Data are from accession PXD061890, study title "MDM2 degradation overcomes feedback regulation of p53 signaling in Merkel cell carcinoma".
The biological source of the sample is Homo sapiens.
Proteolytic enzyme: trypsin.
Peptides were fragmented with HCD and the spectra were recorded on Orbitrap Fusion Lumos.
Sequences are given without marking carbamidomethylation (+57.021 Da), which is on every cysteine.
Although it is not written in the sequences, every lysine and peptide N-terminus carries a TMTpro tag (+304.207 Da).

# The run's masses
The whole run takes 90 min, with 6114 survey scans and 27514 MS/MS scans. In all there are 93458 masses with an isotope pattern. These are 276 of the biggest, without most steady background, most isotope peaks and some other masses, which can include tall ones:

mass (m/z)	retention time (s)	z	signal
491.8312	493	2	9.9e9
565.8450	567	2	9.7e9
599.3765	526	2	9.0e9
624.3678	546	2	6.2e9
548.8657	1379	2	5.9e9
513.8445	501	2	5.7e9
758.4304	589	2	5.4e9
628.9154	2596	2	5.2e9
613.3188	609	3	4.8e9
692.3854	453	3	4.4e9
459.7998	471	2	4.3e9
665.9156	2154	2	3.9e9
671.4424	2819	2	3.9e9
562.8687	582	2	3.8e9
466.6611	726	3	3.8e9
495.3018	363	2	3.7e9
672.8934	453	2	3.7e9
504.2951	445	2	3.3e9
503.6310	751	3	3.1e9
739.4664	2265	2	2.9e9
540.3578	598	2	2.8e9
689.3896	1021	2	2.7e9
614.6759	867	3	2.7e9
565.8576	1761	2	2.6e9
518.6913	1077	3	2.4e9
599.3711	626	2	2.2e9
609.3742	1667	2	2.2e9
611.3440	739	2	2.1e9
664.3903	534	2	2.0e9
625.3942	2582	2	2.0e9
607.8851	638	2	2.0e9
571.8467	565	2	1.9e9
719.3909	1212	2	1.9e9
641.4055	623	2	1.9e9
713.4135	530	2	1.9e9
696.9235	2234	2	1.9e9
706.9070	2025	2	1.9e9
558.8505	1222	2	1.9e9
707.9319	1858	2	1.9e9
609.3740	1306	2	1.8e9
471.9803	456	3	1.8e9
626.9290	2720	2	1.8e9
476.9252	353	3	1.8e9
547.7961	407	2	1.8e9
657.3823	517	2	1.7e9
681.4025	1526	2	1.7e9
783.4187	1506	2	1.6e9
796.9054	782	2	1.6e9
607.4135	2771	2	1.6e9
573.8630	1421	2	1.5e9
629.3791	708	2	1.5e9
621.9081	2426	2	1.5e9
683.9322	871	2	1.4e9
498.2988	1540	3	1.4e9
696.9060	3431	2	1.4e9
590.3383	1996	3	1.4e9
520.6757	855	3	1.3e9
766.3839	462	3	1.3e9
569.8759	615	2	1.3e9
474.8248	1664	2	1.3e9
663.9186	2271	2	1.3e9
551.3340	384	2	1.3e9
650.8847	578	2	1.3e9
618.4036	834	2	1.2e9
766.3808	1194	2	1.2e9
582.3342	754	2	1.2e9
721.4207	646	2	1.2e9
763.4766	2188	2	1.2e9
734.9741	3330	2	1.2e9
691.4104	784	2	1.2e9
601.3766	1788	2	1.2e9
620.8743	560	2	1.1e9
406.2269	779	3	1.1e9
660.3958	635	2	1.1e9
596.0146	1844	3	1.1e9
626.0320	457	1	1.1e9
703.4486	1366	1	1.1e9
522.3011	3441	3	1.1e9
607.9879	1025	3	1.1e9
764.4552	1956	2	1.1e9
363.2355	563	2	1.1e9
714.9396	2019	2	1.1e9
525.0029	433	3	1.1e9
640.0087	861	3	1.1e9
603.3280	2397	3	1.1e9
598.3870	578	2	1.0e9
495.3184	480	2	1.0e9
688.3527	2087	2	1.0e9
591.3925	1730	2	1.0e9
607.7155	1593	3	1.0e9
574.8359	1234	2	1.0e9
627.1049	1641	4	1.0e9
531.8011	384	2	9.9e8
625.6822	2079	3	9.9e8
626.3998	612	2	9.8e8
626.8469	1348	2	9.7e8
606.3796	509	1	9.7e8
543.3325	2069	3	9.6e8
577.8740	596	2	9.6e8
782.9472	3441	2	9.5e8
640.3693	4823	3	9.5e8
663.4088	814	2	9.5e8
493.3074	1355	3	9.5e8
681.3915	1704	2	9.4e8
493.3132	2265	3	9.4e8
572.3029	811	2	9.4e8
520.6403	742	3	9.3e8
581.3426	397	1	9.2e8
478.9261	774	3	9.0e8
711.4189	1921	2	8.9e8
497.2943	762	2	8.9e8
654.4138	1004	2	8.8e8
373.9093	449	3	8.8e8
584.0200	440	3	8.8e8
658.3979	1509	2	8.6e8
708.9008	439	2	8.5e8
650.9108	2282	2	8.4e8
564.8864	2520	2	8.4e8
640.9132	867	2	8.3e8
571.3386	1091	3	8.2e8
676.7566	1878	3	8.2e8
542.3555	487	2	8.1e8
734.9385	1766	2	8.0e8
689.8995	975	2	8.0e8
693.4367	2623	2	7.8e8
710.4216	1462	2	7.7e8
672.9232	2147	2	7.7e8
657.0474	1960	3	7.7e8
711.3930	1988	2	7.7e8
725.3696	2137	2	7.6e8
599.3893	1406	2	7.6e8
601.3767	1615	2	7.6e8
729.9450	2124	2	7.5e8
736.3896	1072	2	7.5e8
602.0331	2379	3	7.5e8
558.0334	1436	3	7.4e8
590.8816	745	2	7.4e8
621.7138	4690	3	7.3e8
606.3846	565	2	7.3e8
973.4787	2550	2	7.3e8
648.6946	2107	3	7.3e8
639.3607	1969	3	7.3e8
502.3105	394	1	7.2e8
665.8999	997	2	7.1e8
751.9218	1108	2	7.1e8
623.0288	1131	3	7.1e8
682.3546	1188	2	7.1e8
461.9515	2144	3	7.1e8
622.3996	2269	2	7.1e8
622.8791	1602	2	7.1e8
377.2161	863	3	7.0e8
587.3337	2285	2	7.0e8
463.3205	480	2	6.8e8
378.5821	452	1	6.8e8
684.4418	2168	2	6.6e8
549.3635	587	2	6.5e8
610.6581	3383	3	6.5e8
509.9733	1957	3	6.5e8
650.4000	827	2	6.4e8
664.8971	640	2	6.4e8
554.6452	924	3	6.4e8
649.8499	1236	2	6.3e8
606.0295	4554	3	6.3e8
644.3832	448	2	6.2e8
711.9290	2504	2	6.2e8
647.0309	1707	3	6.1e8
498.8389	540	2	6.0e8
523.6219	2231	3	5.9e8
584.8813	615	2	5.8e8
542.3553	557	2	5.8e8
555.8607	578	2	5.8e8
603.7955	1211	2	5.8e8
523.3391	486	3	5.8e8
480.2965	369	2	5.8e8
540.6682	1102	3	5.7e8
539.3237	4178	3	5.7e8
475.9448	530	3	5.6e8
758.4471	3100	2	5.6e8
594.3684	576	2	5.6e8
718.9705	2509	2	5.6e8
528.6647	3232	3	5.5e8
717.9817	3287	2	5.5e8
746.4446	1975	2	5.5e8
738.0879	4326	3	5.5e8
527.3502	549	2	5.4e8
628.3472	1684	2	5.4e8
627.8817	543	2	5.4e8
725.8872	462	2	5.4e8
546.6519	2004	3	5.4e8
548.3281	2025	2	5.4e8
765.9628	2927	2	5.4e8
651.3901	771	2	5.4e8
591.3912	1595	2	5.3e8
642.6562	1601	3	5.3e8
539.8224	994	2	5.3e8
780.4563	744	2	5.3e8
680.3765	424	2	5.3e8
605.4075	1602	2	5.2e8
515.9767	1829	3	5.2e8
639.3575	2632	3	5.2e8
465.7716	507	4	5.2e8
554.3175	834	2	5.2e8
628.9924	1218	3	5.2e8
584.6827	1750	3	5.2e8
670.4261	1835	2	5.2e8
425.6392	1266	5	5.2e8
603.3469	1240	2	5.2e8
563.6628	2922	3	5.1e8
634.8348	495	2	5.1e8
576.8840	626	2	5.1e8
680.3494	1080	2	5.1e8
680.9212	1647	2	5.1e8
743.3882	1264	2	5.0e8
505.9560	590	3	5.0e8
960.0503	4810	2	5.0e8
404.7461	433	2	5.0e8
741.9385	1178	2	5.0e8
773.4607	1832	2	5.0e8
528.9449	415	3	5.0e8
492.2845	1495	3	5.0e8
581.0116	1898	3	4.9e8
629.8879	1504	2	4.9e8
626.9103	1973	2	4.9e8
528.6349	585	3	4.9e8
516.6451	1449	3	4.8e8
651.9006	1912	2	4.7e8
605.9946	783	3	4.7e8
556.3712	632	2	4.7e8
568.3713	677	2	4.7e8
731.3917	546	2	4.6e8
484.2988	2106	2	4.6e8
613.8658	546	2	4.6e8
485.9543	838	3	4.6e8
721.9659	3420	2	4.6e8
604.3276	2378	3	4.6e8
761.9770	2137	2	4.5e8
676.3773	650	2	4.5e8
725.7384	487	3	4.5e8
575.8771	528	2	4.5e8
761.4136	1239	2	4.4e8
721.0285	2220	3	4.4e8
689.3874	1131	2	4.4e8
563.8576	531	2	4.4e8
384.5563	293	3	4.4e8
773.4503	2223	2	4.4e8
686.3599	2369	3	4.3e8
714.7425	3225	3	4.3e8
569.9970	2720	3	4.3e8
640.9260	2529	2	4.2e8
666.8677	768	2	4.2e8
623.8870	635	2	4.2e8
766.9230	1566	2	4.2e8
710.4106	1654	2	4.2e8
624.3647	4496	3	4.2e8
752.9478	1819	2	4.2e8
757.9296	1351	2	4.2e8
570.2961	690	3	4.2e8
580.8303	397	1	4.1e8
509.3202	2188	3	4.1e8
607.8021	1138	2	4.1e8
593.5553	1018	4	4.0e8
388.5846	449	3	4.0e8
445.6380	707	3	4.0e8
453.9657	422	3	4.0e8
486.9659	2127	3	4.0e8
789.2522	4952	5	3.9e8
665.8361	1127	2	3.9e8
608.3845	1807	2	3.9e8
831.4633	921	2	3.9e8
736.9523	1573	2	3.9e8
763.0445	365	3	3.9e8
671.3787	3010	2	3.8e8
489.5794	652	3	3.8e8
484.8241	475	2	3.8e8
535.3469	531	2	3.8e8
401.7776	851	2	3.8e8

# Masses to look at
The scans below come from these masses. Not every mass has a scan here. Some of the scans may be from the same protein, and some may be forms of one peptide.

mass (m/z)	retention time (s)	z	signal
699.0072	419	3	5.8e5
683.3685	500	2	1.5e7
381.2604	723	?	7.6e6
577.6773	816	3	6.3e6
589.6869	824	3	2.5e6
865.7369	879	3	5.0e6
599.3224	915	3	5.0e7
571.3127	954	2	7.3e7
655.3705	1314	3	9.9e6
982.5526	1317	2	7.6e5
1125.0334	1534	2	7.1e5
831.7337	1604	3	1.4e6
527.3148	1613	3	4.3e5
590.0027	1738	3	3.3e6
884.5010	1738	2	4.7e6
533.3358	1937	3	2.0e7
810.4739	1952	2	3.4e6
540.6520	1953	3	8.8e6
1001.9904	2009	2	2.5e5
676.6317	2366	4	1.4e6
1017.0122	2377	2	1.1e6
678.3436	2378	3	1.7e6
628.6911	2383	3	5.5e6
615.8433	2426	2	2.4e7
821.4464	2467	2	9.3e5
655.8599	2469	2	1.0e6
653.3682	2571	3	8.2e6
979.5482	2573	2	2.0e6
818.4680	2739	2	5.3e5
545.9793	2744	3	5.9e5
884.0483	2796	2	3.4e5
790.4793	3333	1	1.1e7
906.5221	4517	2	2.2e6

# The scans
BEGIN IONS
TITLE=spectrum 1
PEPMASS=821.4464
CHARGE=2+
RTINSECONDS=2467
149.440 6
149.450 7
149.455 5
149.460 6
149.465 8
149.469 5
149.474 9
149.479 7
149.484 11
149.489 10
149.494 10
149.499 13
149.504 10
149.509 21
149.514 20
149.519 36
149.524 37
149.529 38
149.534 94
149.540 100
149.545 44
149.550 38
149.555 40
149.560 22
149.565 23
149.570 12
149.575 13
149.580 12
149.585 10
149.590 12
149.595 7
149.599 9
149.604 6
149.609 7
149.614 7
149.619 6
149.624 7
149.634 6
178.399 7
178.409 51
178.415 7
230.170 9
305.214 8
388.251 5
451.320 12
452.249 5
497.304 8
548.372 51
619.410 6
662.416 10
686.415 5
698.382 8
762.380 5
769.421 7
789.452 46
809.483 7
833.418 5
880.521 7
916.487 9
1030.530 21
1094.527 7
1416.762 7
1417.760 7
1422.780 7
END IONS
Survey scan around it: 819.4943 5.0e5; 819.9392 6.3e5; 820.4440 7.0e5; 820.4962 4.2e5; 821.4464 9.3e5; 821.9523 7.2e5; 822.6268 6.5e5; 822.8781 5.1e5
Top candidate: M[Oxidation]YFAFNPK
P(correct): 70%
Source protein: Insulin-like growth factor 1 receptor (IGF1R, P08069), if the peptide is right
Peak annotations:
y2	548.372
p-CH4SO^2+	789.452
b6-CH4SO	1030.530
y1	451.320
y3	662.416
b5-CH4SO	916.487
cleaved tag	305.214
b3-CH4SO	698.382
y5	880.521
b4-CH4SO	769.421
b6	1094.527
y4	809.483
b3	762.380
b4	833.418
b1	452.249

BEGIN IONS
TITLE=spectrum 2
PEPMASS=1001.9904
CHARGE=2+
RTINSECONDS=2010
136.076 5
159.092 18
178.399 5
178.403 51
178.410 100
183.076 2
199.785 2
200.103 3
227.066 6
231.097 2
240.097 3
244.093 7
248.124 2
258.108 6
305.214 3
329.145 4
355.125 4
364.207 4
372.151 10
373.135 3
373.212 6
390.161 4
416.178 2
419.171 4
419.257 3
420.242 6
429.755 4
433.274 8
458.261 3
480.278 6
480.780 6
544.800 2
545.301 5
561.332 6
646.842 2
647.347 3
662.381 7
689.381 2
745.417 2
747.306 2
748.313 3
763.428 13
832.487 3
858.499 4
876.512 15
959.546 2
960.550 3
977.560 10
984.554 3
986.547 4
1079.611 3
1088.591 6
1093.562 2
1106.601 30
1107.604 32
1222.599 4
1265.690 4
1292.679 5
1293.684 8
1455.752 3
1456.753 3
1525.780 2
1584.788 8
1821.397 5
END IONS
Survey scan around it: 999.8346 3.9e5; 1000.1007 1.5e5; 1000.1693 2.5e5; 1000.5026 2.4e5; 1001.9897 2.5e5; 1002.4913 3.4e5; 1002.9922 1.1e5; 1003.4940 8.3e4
Top candidate: QQTTLTEWYSAQEN
P(correct): 99%
Source protein: 3'-5' RNA helicase YTHDC2 (YTHDC2, Q9H6S0)
Peak annotations:
b7 isotope	1107.604
b7	1106.601
imm W	159.092
b5	876.512
b4	763.428
b6	977.560
y3-H2O	372.151
b8 isotope	1293.684
b1	433.274
y2-H2O	244.093
b3	662.381
b2	561.332
b7-H2O	1088.591
imm Y	136.076
b8	1292.679
y3	390.161
b5-H2O	858.499
internal-AQE	329.145
y3-NH3	373.135
b9 isotope	1456.753
cleaved tag	305.214
b9	1455.752
b6-H2O isotope	960.550
internal-SAQE	416.178
b6-H2O	959.546
b4-H2O	745.417

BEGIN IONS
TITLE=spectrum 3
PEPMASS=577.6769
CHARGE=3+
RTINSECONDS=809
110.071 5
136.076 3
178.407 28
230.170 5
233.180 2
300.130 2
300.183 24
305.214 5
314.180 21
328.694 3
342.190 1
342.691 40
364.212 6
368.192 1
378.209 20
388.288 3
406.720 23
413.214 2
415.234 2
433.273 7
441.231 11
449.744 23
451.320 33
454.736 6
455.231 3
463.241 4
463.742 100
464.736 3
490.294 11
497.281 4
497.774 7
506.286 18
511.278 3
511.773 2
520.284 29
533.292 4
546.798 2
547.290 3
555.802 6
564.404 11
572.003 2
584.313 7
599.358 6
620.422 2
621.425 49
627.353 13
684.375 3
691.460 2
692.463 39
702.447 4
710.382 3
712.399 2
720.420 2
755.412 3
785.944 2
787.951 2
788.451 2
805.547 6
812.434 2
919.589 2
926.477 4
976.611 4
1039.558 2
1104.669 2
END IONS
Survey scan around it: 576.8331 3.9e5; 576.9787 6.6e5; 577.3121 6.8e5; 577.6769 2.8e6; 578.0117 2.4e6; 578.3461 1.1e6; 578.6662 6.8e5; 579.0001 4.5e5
Top candidate: QGHGAGNLAGLK
P(correct): 99%
Source protein: Amino acid transporter heavy chain SLC3A2 (SLC3A2, P08195)
Peak annotations:
b7^2+	463.742
y3	621.425
b4^2+	342.691
y4	692.463
y1	451.320
b8^2+	520.284
b6^2+	406.720
b3^2+	314.180
b5^2+	378.209
b3	627.353
b2	490.294
y2	564.404
b1	433.273
b10^2+	584.313
b9^2+	555.802
b7-H2O^2+	454.736
a3	599.358
y5	805.547
imm H	110.071
cleaved tag	305.214
y7	976.611
b7	926.477
b4	684.375
b8-H2O^2+	511.278
b5	755.412
b7-NH3^2+	455.231
b9-NH3^2+	547.290
internal-GAGN	300.130
b6	812.434
b8-NH3^2+	511.773
b9-H2O^2+	546.798
y9	1104.669
y6	919.589
p-NH3^3+	572.003
b8	1039.558

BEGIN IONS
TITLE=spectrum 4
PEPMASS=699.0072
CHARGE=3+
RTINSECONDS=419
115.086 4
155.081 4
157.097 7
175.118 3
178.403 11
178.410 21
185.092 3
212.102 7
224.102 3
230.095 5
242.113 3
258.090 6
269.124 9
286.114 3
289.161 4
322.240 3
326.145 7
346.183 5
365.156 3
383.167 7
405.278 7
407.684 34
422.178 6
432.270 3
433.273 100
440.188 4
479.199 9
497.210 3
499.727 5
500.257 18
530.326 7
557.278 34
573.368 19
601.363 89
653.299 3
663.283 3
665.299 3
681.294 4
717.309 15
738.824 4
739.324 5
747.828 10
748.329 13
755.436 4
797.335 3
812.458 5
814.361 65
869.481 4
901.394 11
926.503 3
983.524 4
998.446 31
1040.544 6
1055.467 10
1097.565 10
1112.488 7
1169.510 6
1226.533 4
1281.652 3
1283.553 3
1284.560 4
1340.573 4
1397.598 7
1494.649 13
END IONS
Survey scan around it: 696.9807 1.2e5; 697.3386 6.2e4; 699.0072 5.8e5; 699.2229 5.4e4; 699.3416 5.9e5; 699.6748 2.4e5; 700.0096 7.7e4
Top candidate: QPAPGGGGGGGPSPCGPGGGGR
P(correct): 99%
Source protein: 3'-5' RNA helicase YTHDC2 (YTHDC2, Q9H6S0)
Peak annotations:
b1	433.273
b3	601.363
y9	814.361
y9^2+	407.684
y7	557.278
y11	998.446
a3	573.368
y6	500.257
y8	717.309
y19^2+ isotope	748.329
y19	1494.649
y10	901.394
b11	1097.565
y12	1055.467
y19^2+	747.828
internal-PGGG	269.124
y18	1397.598
internal-PGGGG	326.145
internal-PS-CO	157.097
internal-PGGGGG	383.167
y13	1112.488
internal-PGG	212.102
b2	530.326
a1	405.278
b10	1040.544
y14	1169.510
internal-PC	258.090
b6	812.458
y19-H2O^2+ isotope	739.324
y4	346.183
y11^2+	499.727
internal-PC-CO	230.095
b5	755.436
b9	983.524
y3	289.161
y15	1226.533
y17	1340.573
internal-PG	155.081
y16 isotope	1284.560
b7	869.481
y19-H2O^2+	738.824
y9-NH3	797.335
y16	1283.553
internal-GPS-H2O	224.102
y1	175.118
internal-PS	185.092
internal-GPS	242.113
b13	1281.652
b8	926.503

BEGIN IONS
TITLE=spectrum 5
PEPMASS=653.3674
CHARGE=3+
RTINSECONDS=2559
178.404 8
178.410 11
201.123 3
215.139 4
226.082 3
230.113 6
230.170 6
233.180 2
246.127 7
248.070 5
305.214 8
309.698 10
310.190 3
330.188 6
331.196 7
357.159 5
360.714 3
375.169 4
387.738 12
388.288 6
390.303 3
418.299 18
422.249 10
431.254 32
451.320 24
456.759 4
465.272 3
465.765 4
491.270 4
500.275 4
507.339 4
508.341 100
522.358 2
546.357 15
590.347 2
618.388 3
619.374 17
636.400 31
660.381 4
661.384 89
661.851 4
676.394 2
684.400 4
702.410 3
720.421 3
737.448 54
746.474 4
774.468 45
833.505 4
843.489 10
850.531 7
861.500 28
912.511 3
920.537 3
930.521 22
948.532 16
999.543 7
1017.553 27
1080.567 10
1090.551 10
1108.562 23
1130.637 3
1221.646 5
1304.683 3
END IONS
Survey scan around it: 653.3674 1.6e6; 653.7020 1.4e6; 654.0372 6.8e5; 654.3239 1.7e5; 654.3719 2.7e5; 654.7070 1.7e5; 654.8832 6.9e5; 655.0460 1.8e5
Top candidate: LQDLSSCITQGK
P(correct): 99%
Source protein: Protein PML (PML, P29590)
Peak annotations:
y2	508.341
b3	661.384
y4	737.448
b4	774.468
y3	636.400
b5	861.500
y1	451.320
b7	1108.562
b6-H2O	930.521
b1	418.299
y3-NH3	619.374
b6	948.532
b2	546.357
b5-H2O	843.489
b7-H2O	1090.551
y7-NH3	1080.567
cleaved tag	305.214
y5	850.531
internal-TQ	230.113
internal-CIT-H2O	357.159
b8	1221.646
internal-SC	248.070
internal-IT	215.139
y5-NH3	833.505
internal-CIT	375.169
a4	746.474
y3-NH3^2+	310.190
y4-NH3^2+	360.714
y4-NH3	720.421
y3-H2O	618.388
a6	920.537
internal-LS	201.123
a1	390.303
b9-H2O	1304.683

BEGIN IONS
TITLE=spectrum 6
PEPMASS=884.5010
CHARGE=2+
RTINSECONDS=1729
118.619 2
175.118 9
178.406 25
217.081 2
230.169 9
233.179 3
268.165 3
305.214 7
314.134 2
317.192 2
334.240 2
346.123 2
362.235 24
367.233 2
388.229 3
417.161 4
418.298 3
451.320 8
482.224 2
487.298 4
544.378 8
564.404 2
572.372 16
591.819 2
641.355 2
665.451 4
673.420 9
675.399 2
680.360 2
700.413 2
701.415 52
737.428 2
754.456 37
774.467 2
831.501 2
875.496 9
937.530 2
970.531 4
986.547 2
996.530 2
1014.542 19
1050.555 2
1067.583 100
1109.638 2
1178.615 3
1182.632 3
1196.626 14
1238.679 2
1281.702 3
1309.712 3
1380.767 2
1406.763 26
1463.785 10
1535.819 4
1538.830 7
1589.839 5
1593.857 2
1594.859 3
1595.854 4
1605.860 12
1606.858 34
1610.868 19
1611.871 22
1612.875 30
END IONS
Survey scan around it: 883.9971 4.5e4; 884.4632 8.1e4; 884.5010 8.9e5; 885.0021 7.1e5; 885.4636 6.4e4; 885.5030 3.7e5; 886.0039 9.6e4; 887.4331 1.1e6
Top candidate: GPLEPSEPAVVAAAR
P(correct): 99%
Source protein: DNA-3-methyladenine glycosylase (MPG, P29372)
Peak annotations:
y11	1067.583
b4	701.415
y8	754.456
y14	1406.763
b1	362.235
b7	1014.542
b3	572.372
y12	1196.626
p-H2O^2+	875.496
a4	673.420
y1	175.118
a3	544.378
cleaved tag	305.214
y10	970.531
y5	487.298
b10	1281.702
internal-PAV	268.165
y4	388.229
y13	1309.712
y12-H2O	1178.615
b9	1182.632
a7	986.547
y8-NH3	737.428
y11-NH3	1050.555
internal-PSEPA	482.224
a1	334.240
b7-H2O	996.530
y3	317.192
b11	1380.767
internal-PAVV	367.233
internal-EPS	314.134
internal-SE	217.081

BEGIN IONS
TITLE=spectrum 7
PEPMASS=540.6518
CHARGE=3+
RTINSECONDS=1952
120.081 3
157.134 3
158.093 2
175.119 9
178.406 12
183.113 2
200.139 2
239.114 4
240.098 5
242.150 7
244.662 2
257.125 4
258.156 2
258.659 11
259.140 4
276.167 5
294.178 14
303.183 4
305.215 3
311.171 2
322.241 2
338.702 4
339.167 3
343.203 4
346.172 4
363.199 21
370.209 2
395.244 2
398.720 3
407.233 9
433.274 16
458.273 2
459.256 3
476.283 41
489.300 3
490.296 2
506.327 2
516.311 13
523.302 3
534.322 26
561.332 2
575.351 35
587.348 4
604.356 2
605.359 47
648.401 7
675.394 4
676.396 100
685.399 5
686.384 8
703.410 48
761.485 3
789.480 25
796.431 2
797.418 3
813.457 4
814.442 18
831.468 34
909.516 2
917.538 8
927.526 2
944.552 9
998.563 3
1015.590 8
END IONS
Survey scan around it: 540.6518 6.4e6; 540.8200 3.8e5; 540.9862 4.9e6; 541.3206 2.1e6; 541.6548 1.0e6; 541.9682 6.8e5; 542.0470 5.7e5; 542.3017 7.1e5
Top candidate: QTAALQQVLSTR
P(correct): 99%
Source protein: Isoform 2 of Mediator of RNA polymerase II transcription subunit 16 (MED16, Q9Y2X0-2) (or a close relative)
Peak annotations:
b4	676.396
y6	703.410
b3	605.359
y4	476.283
y5	575.351
y7	831.468
b2	534.322
b5	789.480
y3	363.199
y7-NH3	814.442
b1	433.274
b2-H2O	516.311
y1	175.119
y7-H2O^2+	407.233
y8	944.552
b6	917.538
y6-NH3	686.384
y9	1015.590
a4	648.401
internal-LQ	242.150
y2	276.167
y6-H2O	685.399
b3-H2O	587.348
y3-NH3	346.172
internal-QQ	257.125
y7-H2O	813.457
y6-H2O^2+	343.203
y2-NH3	259.140
a5	761.485
y4-NH3	459.256
y9-NH3	998.563
cleaved tag	305.215
y1-NH3	158.093
y4-H2O	458.273
internal-LQQ	370.209
y8-NH3	927.526
y2-H2O	258.156
a2	506.327

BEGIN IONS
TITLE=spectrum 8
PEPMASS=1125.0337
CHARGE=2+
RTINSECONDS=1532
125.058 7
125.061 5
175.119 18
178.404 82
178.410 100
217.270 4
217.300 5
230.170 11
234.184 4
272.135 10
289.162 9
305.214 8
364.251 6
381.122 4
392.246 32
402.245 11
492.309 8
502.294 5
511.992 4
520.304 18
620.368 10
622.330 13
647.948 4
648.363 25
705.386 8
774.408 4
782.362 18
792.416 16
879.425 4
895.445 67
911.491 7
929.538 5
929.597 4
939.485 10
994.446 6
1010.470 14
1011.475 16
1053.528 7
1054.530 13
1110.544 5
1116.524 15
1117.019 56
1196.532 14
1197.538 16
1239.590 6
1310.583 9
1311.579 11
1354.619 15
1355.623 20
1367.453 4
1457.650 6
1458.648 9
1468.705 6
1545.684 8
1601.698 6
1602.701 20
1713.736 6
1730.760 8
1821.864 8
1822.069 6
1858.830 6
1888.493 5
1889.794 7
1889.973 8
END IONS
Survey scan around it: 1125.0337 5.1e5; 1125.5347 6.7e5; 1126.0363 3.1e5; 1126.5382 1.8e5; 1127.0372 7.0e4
Top candidate: SQQGSFNGEDICGYINR
P(correct): 99%
Source protein: Espin-like protein (ESPNL, Q6ZVH7)
Peak annotations:
y7	895.445
b1	392.246
b3	648.363
b10 isotope	1355.623
y1	175.119
y6	782.362
b2	520.304
y10 isotope	1197.538
b5	792.416
y8 isotope	1011.475
p-NH3^2+	1116.524
b10	1354.619
y8	1010.470
y10	1196.532
y5	622.330
y11 isotope	1311.579
y3	402.245
b6	939.485
a3	620.368
y2-NH3	272.135
y2	289.162
y12 isotope	1458.648
y11	1310.583
a2	492.309
cleaved tag	305.214
b4	705.386
b7	1053.528
a6	911.491
a1	364.251
y12	1457.650
b9	1239.590
y14	1601.698
b2-H2O	502.294
b8	1110.544
b5-H2O	774.408
internal-CGY	381.122

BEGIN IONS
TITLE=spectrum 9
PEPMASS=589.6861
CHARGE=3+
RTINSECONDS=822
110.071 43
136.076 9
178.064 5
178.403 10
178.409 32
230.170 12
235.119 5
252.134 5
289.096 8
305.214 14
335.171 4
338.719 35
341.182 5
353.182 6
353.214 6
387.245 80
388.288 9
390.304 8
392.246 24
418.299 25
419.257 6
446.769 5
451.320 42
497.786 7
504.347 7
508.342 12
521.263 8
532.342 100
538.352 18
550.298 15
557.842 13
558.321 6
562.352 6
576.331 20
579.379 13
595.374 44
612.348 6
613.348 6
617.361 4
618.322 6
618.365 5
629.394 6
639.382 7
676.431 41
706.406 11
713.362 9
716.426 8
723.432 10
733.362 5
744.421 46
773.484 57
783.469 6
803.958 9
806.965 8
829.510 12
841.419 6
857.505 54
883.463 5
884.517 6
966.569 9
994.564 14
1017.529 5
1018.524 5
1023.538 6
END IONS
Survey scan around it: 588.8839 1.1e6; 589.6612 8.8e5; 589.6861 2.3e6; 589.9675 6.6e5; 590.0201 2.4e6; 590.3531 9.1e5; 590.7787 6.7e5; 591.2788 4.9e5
Top candidate: SPSPALHPPQK
P(correct): 99%
Source protein: 3'-5' RNA helicase YTHDC2 (YTHDC2, Q9H6S0)
Peak annotations:
y4^2+	387.245
y4	773.484
b6	857.505
b5	744.421
imm H	110.071
y1	451.320
y3	676.431
y3^2+	338.719
b1	392.246
b3	576.331
b7	994.564
cleaved tag	305.214
y2	579.379
a6	829.510
a7	966.569
a5	716.426
b7^2+	497.786
internal-PALHPP	613.348
b3-H2O	558.321
y2-NH3	562.352
internal-PSPA	353.182
internal-HP	235.119
Apparently also in the isolation window: INPPGTCQGSK/3 at m/z 589.66, with b2 532.342, y2 538.352, y3 595.374, b3 629.394, y4 723.432, b5 783.469, y5 883.463, b6 884.517

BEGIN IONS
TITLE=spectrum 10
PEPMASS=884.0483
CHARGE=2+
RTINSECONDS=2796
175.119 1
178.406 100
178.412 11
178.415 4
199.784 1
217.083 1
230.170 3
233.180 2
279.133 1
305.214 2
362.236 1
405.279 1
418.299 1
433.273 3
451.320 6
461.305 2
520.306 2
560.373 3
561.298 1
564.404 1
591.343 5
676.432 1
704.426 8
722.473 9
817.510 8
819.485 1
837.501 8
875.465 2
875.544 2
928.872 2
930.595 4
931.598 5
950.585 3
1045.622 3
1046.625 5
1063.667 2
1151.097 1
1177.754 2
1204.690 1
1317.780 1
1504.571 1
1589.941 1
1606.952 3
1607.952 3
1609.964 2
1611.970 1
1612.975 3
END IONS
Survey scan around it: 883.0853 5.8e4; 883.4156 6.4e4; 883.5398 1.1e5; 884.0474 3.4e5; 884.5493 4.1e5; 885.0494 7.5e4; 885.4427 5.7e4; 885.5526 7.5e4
Top candidate: QSALLIN[Deamidated]GTLK
P(correct): 99%
Source protein: SWI/SNF-related matrix-associated actin-dependent regulator of chromatin subfamily A member 2 (SMARCA2, P51531)
Peak annotations:
y4	722.473
b4	704.426
y5	837.501
b5	817.510
y1	451.320
b3	591.343
b6	930.595
b7	1045.622
y6	950.585
b1	433.273
b2	520.306
cleaved tag	305.214
y7	1063.667
y2	564.404
a1	405.279
y5-H2O	819.485
a4	676.432

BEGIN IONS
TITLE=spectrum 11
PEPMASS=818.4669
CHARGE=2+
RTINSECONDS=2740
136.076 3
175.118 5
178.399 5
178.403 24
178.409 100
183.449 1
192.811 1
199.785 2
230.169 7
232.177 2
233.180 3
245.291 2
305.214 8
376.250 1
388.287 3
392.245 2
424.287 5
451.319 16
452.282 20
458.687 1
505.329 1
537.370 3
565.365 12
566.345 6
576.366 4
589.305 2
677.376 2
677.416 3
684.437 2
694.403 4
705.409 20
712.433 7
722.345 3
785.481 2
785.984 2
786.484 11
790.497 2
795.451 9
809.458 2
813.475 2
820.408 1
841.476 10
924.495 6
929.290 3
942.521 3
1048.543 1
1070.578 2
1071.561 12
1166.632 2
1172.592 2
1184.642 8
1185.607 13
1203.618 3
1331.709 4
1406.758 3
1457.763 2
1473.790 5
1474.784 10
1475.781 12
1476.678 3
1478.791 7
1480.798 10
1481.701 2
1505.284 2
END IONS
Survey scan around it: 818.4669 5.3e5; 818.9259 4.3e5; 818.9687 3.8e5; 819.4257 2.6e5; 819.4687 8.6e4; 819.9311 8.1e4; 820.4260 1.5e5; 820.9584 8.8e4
Top candidate: FLTEFQDK
P(correct): 99%
Source protein: Serine protease HTRA3 (HTRA3, P83110)
Peak annotations:
b1	452.282
y1	451.319
b7	1185.607
b2	565.365
y6	1071.561
y4	841.476
b4	795.451
cleaved tag	305.214
y7	1184.642
y2	566.345
a1	424.287
y3	694.403
b5	942.521
a2	537.370
y3-NH3	677.376
y7-H2O	1166.632
p-H2O^2+	809.458
b6	1070.578

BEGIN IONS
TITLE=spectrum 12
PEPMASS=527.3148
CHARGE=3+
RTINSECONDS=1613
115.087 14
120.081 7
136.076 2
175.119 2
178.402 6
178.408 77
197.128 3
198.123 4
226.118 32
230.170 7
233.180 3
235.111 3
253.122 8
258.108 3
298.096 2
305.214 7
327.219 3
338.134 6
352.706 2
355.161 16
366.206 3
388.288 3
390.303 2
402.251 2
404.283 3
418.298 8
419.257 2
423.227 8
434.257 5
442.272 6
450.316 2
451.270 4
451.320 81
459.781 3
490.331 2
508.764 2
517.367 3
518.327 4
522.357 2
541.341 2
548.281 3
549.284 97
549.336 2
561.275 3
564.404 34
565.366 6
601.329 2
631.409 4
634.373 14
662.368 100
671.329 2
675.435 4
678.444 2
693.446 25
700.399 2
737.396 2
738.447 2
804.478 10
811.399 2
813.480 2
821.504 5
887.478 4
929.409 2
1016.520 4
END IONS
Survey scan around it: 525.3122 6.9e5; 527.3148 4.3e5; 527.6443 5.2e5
Top candidate: EDLPQELK
P(correct): 90%
Source protein: Tyrosine-protein kinase Fer (FER, P16591)
Peak annotations:
b3	662.368
b2	549.284
y1	451.320
y2	564.404
internal-PQ	226.118
y3	693.446
internal-PQE	355.161
a3	634.373
y4-NH3	804.478
cleaved tag	305.214
b1	434.257
y4	821.504
y5-NH3^2+	451.270
y3-H2O	675.435
b5	887.478
internal-PQ-CO	198.123
b6	1016.520
y5^2+	459.781
internal-QE	258.108
y4-H2O^2+	402.251

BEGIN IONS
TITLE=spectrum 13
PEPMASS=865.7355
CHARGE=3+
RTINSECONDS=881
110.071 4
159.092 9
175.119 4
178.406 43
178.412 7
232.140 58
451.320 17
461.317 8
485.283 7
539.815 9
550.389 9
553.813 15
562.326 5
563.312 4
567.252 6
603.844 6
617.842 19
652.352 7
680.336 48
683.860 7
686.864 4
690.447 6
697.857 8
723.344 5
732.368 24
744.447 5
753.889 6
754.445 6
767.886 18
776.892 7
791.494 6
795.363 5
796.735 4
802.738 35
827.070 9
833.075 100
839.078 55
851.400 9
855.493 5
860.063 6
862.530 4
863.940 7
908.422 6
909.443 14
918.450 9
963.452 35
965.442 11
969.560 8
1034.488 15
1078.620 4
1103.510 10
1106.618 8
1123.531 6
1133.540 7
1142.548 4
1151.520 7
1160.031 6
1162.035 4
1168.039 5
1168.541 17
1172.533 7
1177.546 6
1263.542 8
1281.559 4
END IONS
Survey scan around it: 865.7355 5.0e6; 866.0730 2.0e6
Top candidate: RPWPQHQCS[Phospho]APADLGYDGR
P(correct): 99%
Source protein: Protein phosphatase 1E (PPM1E, Q8WY54)
Peak annotations:
p-H3PO4^3+	833.075
y2	232.140
y6	680.336
y9	963.452
b9-H3PO4^2+	732.368
b7^2+	617.842
b10-H3PO4^2+	767.886
y10	1034.488
b6^2+	553.813
b13-H3PO4^2+	909.443
y11-H3PO4	1103.510
imm W	159.092
b8^2+	697.857
y12-H3PO4	1263.542
b1	461.317
b5	969.560
b6	1106.618
b5^2+	485.283
b17-H3PO4^2+	1133.540
p-NH3^3+	860.063
y5	567.252
b3	744.447
y7	795.363
imm H	110.071
y1	175.119
a6	1078.620

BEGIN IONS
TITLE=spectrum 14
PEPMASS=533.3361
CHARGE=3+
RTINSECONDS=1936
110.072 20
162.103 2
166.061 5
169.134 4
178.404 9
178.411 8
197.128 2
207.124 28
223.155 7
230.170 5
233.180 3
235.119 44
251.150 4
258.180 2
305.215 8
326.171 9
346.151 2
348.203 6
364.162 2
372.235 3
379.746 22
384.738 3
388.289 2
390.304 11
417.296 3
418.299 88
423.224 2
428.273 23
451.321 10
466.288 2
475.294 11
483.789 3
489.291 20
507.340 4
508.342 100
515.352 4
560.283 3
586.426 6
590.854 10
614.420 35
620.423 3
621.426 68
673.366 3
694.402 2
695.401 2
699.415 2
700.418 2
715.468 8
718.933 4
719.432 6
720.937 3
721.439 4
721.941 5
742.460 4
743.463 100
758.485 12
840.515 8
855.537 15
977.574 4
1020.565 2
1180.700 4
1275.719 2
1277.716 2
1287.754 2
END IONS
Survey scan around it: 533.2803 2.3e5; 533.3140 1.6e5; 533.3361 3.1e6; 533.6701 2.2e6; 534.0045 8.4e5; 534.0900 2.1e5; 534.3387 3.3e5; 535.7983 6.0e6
Top candidate: LPVEPHLGK
P(correct): 60%
Other possibilities: LPVEPHIGK - 40%
Source protein: 3'-5' RNA helicase YTHDC2 (YTHDC2, Q9H6S0) (or a close relative)
Peak annotations for the first candidate:
y2	508.342
b4	743.463
b1	418.299
y3	621.426
internal-PH	235.119
b3	614.420
internal-PH-CO	207.124
y5^2+	428.273
y4^2+	379.746
imm H	110.072
b6^2+	489.291
y5	855.537
y4	758.485
a1	390.304
y8^2+	590.854
y1	451.321
internal-PVE	326.171
cleaved tag	305.215
a4	715.468
b5	840.515
internal-HL-CO	223.155
a3	586.426
internal-PHL	348.203
internal-HL	251.150
internal-PV-CO	169.134
y8	1180.700
b2	515.352
b6	977.574
y6-H2O^2+	483.789
internal-PVEPH	560.283
internal-PVEPHL	673.366
internal-EPH	364.162
internal-PV	197.128
internal-EPH-H2O	346.151
internal-PVEP	423.224

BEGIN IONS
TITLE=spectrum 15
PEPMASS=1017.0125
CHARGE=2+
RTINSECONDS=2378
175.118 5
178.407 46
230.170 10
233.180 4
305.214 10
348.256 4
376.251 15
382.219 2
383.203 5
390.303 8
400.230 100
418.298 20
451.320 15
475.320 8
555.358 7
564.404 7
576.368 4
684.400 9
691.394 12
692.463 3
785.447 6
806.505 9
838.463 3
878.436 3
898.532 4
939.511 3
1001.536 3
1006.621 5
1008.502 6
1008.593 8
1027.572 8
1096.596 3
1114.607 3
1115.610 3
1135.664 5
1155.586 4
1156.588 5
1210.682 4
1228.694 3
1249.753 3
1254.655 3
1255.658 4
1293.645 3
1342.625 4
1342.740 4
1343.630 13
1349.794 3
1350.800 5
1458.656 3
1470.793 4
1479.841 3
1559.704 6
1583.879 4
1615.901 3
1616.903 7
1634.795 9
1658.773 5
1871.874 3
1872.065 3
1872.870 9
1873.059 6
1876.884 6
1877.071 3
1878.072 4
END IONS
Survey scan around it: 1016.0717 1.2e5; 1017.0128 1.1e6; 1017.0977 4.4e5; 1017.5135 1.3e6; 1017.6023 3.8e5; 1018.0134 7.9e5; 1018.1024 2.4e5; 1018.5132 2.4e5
Top candidate: AVTDFTSEVTYDPAGR
P(correct): 99%
Source protein: Tryptophan--tRNA ligase, mitochondrial (WARS2, Q9UGM6)
Peak annotations:
y4	400.230
b1	376.251
b4	691.394
cleaved tag	305.214
b2	475.320
p-NH3^2+	1008.502
y1	175.118
y4-NH3	383.203
b8 isotope	1156.588
y12	1342.625
a1	348.256
b9 isotope	1255.658
b8	1155.586
b3	576.368
b6	939.511
b5	838.463
b9	1254.655
y8	878.436
y4-H2O	382.219

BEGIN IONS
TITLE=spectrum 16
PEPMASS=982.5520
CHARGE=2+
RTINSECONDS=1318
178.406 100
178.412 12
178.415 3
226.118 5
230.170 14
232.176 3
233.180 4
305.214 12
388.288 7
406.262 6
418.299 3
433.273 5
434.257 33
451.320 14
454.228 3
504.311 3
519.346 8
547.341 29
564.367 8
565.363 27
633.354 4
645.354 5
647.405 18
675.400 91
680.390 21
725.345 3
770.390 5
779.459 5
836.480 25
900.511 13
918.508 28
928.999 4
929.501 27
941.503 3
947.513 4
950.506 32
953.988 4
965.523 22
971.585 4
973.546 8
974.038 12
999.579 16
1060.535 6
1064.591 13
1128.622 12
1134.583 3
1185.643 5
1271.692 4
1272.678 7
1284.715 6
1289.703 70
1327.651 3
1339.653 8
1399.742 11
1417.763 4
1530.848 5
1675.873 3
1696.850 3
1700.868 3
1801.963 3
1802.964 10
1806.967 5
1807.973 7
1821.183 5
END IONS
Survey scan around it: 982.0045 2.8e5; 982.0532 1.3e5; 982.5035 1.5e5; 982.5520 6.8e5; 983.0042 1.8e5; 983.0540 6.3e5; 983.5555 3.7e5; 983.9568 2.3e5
Top candidate: ELQPQVEGVDNK
P(correct): 99%
Source protein: Nuclear receptor coactivator 3 (NCOA3, Q9Y6Q9)
Peak annotations:
b3	675.400
y9	1289.703
b1	434.257
b2	547.341
y2	565.363
y5	836.480
y6	965.523
y3	680.390
a3	647.405
b6	999.579
y1	451.320
b5	900.511
y7	1064.591
b7	1128.622
cleaved tag	305.214
p-NH3^2+	974.038
b10	1399.742
a2	519.346
p-H2O^2+	973.546
y9-NH3	1272.678
a1	406.262
b9	1284.715
y11	1530.848
y4	779.459
b8	1185.643
y9^2+	645.354
internal-QP	226.118
y9-H2O	1271.692
y10	1417.763
y6-H2O	947.513
a6	971.585
internal-PQVE	454.228

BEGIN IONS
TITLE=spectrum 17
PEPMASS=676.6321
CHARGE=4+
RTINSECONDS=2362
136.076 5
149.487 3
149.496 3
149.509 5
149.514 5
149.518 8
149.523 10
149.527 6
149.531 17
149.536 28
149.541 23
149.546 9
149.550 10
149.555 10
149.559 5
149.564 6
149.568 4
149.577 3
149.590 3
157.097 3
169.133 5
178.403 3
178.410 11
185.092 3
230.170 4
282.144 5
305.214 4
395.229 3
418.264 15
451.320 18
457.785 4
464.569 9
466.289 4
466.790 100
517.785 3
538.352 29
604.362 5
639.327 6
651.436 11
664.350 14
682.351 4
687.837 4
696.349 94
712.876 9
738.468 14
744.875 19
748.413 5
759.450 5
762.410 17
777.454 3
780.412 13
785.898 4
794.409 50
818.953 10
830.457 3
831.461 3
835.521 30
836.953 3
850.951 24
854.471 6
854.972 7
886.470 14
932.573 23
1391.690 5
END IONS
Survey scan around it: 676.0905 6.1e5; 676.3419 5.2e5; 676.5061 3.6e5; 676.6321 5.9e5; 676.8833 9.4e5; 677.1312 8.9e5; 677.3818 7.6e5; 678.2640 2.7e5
Top candidate: SLRPEM[Oxidation]ENNPVLAPPSLSK
P(correct): 99%
Source protein: Insulin-like growth factor 1 receptor (IGF1R, P08069)
Peak annotations:
y6^2+	466.790
b9^2+	696.349
b11^2+	794.409
y5	835.521
y2	538.352
b12^2+	850.951
y6	932.573
b10^2+	744.875
y1	451.320
y5^2+	418.264
y4	738.468
b13^2+	886.470
y3	651.436
b8^2+	639.327
b9	1391.690
internal-PPS	282.144
b9-NH3^2+	687.837
y6-H2O^2+	457.785
b11-NH3^2+	785.898
cleaved tag	305.214
internal-PS	185.092
b6^2+	517.785
internal-PPSL	395.229
internal-PS-CO	157.097

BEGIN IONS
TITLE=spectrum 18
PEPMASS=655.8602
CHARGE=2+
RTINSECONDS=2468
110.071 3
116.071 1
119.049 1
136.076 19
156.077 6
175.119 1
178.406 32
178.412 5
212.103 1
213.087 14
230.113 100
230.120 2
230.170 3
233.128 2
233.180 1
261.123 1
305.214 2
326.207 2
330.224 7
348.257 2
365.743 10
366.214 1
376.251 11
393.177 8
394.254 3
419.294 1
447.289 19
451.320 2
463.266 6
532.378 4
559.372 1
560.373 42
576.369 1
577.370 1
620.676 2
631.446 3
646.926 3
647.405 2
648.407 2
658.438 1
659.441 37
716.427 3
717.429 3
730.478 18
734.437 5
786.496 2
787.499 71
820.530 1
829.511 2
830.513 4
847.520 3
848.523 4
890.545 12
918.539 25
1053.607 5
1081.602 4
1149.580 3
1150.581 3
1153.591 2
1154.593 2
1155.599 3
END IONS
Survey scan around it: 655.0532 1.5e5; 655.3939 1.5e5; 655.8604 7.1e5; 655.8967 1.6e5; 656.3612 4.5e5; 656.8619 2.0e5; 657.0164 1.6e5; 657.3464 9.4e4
Top candidate: AALVAGMYPN
P(correct): 99%
Source protein: 3'-5' RNA helicase YTHDC2 (YTHDC2, Q9H6S0)
Peak annotations:
y2	230.113
b6	787.499
b3	560.373
b4	659.441
b7	918.539
imm Y	136.076
b2	447.289
b5	730.478
y2-NH3	213.087
a7	890.545
b1	376.251
y3	393.177
a8	1053.607
a3	532.378
b8	1081.602
a4	631.446
cleaved tag	305.214
a1	348.257
internal-YP-CO	233.128
internal-YP	261.123
a2	419.294
y2-H2O	212.103

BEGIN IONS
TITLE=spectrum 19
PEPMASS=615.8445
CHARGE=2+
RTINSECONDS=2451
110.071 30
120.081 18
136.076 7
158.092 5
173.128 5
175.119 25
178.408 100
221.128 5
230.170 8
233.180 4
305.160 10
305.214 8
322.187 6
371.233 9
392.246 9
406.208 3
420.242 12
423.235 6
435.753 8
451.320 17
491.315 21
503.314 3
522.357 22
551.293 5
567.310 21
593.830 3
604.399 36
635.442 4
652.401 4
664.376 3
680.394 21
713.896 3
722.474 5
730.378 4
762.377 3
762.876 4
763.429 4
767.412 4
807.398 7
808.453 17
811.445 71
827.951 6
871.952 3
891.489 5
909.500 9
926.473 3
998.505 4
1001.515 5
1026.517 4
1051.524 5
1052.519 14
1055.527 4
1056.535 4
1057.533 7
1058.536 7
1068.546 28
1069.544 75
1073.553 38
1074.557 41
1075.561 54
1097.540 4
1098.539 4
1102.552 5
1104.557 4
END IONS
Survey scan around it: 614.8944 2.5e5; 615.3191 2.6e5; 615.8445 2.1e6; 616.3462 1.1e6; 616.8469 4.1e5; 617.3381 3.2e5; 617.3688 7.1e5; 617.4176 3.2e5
Top candidate: DFLQTFR
P(correct): 99%
Source protein: Mitochondrial ribosome-associated GTPase 1 (MTG1, Q9BT17)
Peak annotations:
y6	811.445
y1	175.119
b3	680.394
b2	567.310
imm F	120.081
b4	808.453
b1	420.242
y2-NH3	305.160
a1	392.246
b5	909.500
cleaved tag	305.214
y3	423.235
y2	322.187
b5-H2O	891.489
y1-NH3	158.092
y4	551.293
a3	652.401
y3-NH3	406.208
y5	664.376

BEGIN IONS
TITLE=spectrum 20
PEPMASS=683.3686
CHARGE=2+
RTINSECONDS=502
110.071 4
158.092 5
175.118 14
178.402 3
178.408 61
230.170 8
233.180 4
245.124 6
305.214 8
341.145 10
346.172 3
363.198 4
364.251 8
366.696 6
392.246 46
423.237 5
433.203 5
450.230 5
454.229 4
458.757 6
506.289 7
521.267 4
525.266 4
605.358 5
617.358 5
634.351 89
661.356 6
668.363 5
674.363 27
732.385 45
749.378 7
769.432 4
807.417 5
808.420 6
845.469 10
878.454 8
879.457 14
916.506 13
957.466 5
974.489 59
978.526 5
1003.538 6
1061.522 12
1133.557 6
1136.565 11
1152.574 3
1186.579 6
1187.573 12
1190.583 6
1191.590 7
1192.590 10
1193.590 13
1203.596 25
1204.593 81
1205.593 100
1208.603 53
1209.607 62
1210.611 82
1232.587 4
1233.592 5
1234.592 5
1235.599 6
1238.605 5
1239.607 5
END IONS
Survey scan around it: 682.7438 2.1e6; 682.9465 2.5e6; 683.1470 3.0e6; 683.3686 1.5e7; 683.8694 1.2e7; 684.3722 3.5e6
Top candidate: SPQDLASTSR
P(correct): 99%
Source protein: Chromobox protein homolog 8 (CBX8, Q9HC52)
Peak annotations:
y6	634.351
y9	974.489
b1	392.246
b4	732.385
p-H2O^2+	674.363
y1	175.118
b6	916.506
b5	845.469
internal-PQD	341.145
a1	364.251
cleaved tag	305.214
y7	749.378
y2-NH3	245.124
b7	1003.538
b3	617.358
y4	450.230
y1-NH3	158.092
y9-NH3	957.466
y4-NH3	433.203
internal-PQDLA	525.266
y5	521.267
internal-PQDL	454.229
y3	363.198
y3-NH3	346.172

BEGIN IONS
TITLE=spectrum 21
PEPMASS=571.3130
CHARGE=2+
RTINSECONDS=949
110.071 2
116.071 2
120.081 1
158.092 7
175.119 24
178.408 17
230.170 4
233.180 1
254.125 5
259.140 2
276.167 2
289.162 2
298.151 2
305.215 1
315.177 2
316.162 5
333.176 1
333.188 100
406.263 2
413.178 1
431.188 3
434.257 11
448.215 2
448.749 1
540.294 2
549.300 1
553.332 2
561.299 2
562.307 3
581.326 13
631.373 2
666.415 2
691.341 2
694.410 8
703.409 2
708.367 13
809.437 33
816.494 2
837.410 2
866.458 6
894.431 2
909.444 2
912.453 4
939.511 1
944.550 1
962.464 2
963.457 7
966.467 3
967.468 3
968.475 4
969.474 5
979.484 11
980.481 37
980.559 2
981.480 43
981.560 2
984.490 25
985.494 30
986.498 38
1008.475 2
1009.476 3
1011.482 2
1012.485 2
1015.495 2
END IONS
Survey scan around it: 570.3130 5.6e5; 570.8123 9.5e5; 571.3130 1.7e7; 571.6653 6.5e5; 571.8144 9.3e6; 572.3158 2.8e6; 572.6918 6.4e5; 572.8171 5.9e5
Top candidate: EFLDGTR
P(correct): 99%
Source protein: Protein PML (PML, P29590)
Peak annotations:
y3	333.188
b4	809.437
y1	175.119
y6	708.367
b2	581.326
b1	434.257
b3	694.410
y1-NH3	158.092
b5	866.458
y3-NH3	316.162
y4-NH3	431.188
p-H2O^2+	562.307
y4	448.215
y2-NH3	259.140
a3	666.415
a1	406.263
a2	553.332
y3-H2O	315.177
y5	561.299
y2	276.167
y6-NH3	691.341
cleaved tag	305.215
imm F	120.081

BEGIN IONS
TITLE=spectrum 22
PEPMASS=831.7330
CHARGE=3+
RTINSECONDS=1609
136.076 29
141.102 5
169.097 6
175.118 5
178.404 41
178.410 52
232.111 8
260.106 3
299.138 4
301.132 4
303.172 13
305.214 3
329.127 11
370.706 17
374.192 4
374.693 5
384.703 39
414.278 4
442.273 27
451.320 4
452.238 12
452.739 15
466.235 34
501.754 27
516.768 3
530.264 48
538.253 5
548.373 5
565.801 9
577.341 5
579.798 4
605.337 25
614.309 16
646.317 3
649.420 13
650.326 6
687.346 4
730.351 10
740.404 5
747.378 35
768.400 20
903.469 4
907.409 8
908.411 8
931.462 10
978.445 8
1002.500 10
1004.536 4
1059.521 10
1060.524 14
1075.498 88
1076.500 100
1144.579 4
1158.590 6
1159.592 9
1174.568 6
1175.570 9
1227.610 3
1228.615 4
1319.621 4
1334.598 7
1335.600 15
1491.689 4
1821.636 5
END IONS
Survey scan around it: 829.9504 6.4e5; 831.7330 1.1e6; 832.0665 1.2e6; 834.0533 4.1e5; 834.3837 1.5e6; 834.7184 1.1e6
Top candidate: HYYYAGVCVPACPPNTYR at M+1
P(correct): 99%
Source protein: Insulin-like growth factor 1 receptor (IGF1R, P08069)
Peak annotations:
y9 isotope	1076.500
y9	1075.498
b6^2+	530.264
b3^2+	384.703
y6	747.378
b4^2+	466.235
imm Y	136.076
b1	442.273
b5^2+	501.754
b2	605.337
b3	768.400
y11 isotope	1335.600
b6 isotope	1060.524
b2^2+	303.172
internal-PAC	329.127
b6	1059.521
b4	931.462
b5	1002.500
y6-NH3	730.351
b7 isotope	1159.592
y10 isotope	1175.570
y7 isotope	908.411
y7	907.409
y8	978.445
internal-VC-CO	232.111
y11	1334.598
y10	1174.568
y5	650.326
b7	1158.590
internal-PA	169.097
y1	175.118
a3	740.404
y9^2+	538.253
y6^2+ isotope	374.693
internal-PA-CO	141.102
a2	577.341
a4	903.469
y6^2+	374.192
a1	414.278
b7^2+	579.798
cleaved tag	305.214
internal-VC	260.106

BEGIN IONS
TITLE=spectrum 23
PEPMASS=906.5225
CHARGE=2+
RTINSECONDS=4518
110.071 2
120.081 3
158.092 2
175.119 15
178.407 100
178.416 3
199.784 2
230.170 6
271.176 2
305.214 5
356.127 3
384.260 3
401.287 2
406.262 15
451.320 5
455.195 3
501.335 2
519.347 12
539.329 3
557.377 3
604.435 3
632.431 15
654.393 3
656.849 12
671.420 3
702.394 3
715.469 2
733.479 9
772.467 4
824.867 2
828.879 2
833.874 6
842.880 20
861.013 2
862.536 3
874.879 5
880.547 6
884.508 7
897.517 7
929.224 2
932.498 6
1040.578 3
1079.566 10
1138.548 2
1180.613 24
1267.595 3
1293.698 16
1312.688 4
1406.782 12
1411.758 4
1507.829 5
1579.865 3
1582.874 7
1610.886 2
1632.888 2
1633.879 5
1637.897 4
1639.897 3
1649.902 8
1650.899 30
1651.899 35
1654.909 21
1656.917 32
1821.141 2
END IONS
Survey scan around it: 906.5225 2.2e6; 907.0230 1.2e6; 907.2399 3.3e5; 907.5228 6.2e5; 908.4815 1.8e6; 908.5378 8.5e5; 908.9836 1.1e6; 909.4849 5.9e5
Top candidate: TLLTFCTNGVLLR
P(correct): 99%
Source protein: 3'-5' RNA helicase YTHDC2 (YTHDC2, Q9H6S0)
Peak annotations:
y10	1180.613
y11	1293.698
b3	632.431
y1	175.119
b1	406.262
b2	519.347
y12	1406.782
y9	1079.566
b4	733.479
p-H2O^2+	897.517
y8	932.498
b5	880.547
cleaved tag	305.214
b10	1411.758
b9	1312.688
y7	772.467
y5	557.377
imm F	120.081
y3-NH3	384.260
y6	671.420
b6	1040.578
y6-NH3	654.393
b5-H2O	862.536
a3	604.435
b2-H2O	501.335
y2-NH3	271.176
y3	401.287
b4-H2O	715.469
y1-NH3	158.092

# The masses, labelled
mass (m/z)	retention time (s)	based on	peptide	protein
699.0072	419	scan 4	QPAPGGGGGGGPSPCGPGGGGR	YTHDC2
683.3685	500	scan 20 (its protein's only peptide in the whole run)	SPQDLASTSR	CBX8 (rests on one peptide)
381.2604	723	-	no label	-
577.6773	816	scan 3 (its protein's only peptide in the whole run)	QGHGAGNLAGLK	SLC3A2 (rests on one peptide)
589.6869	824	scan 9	SPSPALHPPQK	YTHDC2
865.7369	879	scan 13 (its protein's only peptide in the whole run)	RPWPQHQCS[Phospho]APADLGYDGR	PPM1E (rests on one peptide)
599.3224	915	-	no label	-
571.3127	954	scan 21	EFLDGTR	PML
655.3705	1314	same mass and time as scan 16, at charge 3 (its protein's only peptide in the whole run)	ELQPQVEGVDNK	NCOA3 (rests on one peptide)
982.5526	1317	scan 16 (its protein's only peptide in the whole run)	ELQPQVEGVDNK	NCOA3 (rests on one peptide)
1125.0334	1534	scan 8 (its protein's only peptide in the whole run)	SQQGSFNGEDICGYINR	ESPNL (rests on one peptide)
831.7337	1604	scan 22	HYYYAGVCVPACPPNTYR at M+1	IGF1R
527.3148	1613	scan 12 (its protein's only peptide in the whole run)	EDLPQELK	FER (rests on one peptide)
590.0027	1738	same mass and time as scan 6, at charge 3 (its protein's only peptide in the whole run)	GPLEPSEPAVVAAAR	MPG (rests on one peptide)
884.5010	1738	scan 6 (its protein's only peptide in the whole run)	GPLEPSEPAVVAAAR	MPG (rests on one peptide)
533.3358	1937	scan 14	LPVEPHLGK (I or L uncertain)	YTHDC2 (or a close relative)
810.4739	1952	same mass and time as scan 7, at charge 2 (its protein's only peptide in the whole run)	QTAALQQVLSTR	MED16 (or a close relative) (rests on one peptide)
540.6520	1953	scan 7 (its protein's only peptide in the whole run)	QTAALQQVLSTR	MED16 (or a close relative) (rests on one peptide)
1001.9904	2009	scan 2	QQTTLTEWYSAQEN	YTHDC2
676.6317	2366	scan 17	SLRPEM[Oxidation]ENNPVLAPPSLSK	IGF1R
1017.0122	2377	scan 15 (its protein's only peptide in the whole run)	AVTDFTSEVTYDPAGR	WARS2 (rests on one peptide)
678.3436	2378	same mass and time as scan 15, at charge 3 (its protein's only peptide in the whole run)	AVTDFTSEVTYDPAGR	WARS2 (rests on one peptide)
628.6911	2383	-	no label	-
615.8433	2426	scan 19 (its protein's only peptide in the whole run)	DFLQTFR	MTG1 (rests on one peptide)
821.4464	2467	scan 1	M[Oxidation]YFAFNPK (uncertain)	IGF1R, if the peptide is right
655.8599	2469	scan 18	AALVAGMYPN	YTHDC2
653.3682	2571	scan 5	LQDLSSCITQGK	PML
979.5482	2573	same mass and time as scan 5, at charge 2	LQDLSSCITQGK	PML
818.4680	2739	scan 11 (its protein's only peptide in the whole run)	FLTEFQDK	HTRA3 (rests on one peptide)
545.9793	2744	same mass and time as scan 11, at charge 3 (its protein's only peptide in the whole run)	FLTEFQDK	HTRA3 (rests on one peptide)
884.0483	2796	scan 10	QSALLIN[Deamidated]GTLK	SMARCA2
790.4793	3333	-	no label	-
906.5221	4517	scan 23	TLLTFCTNGVLLR	YTHDC2

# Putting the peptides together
- Scans 2, 4, 9, 14, 18 and 23: 6 peptides of 3'-5' RNA helicase YTHDC2 (YTHDC2, Q9H6S0). These scans cover residues 11-32, 286-298, 407-420, 835-843, 973-982 and 1221-1231 of its 1430 residues. 1 of the peptides could also come from a close relative.
- Scans 5 and 21: 2 peptides of Protein PML (PML, P29590). These scans cover residues 176-182 and 383-394 of its 882 residues.
- Scans 17 and 22: 2 peptides of Insulin-like growth factor 1 receptor (IGF1R, P08069). These scans cover residues 253-270 and 1093-1111 of its 1367 residues. Scan 1 may belong here too.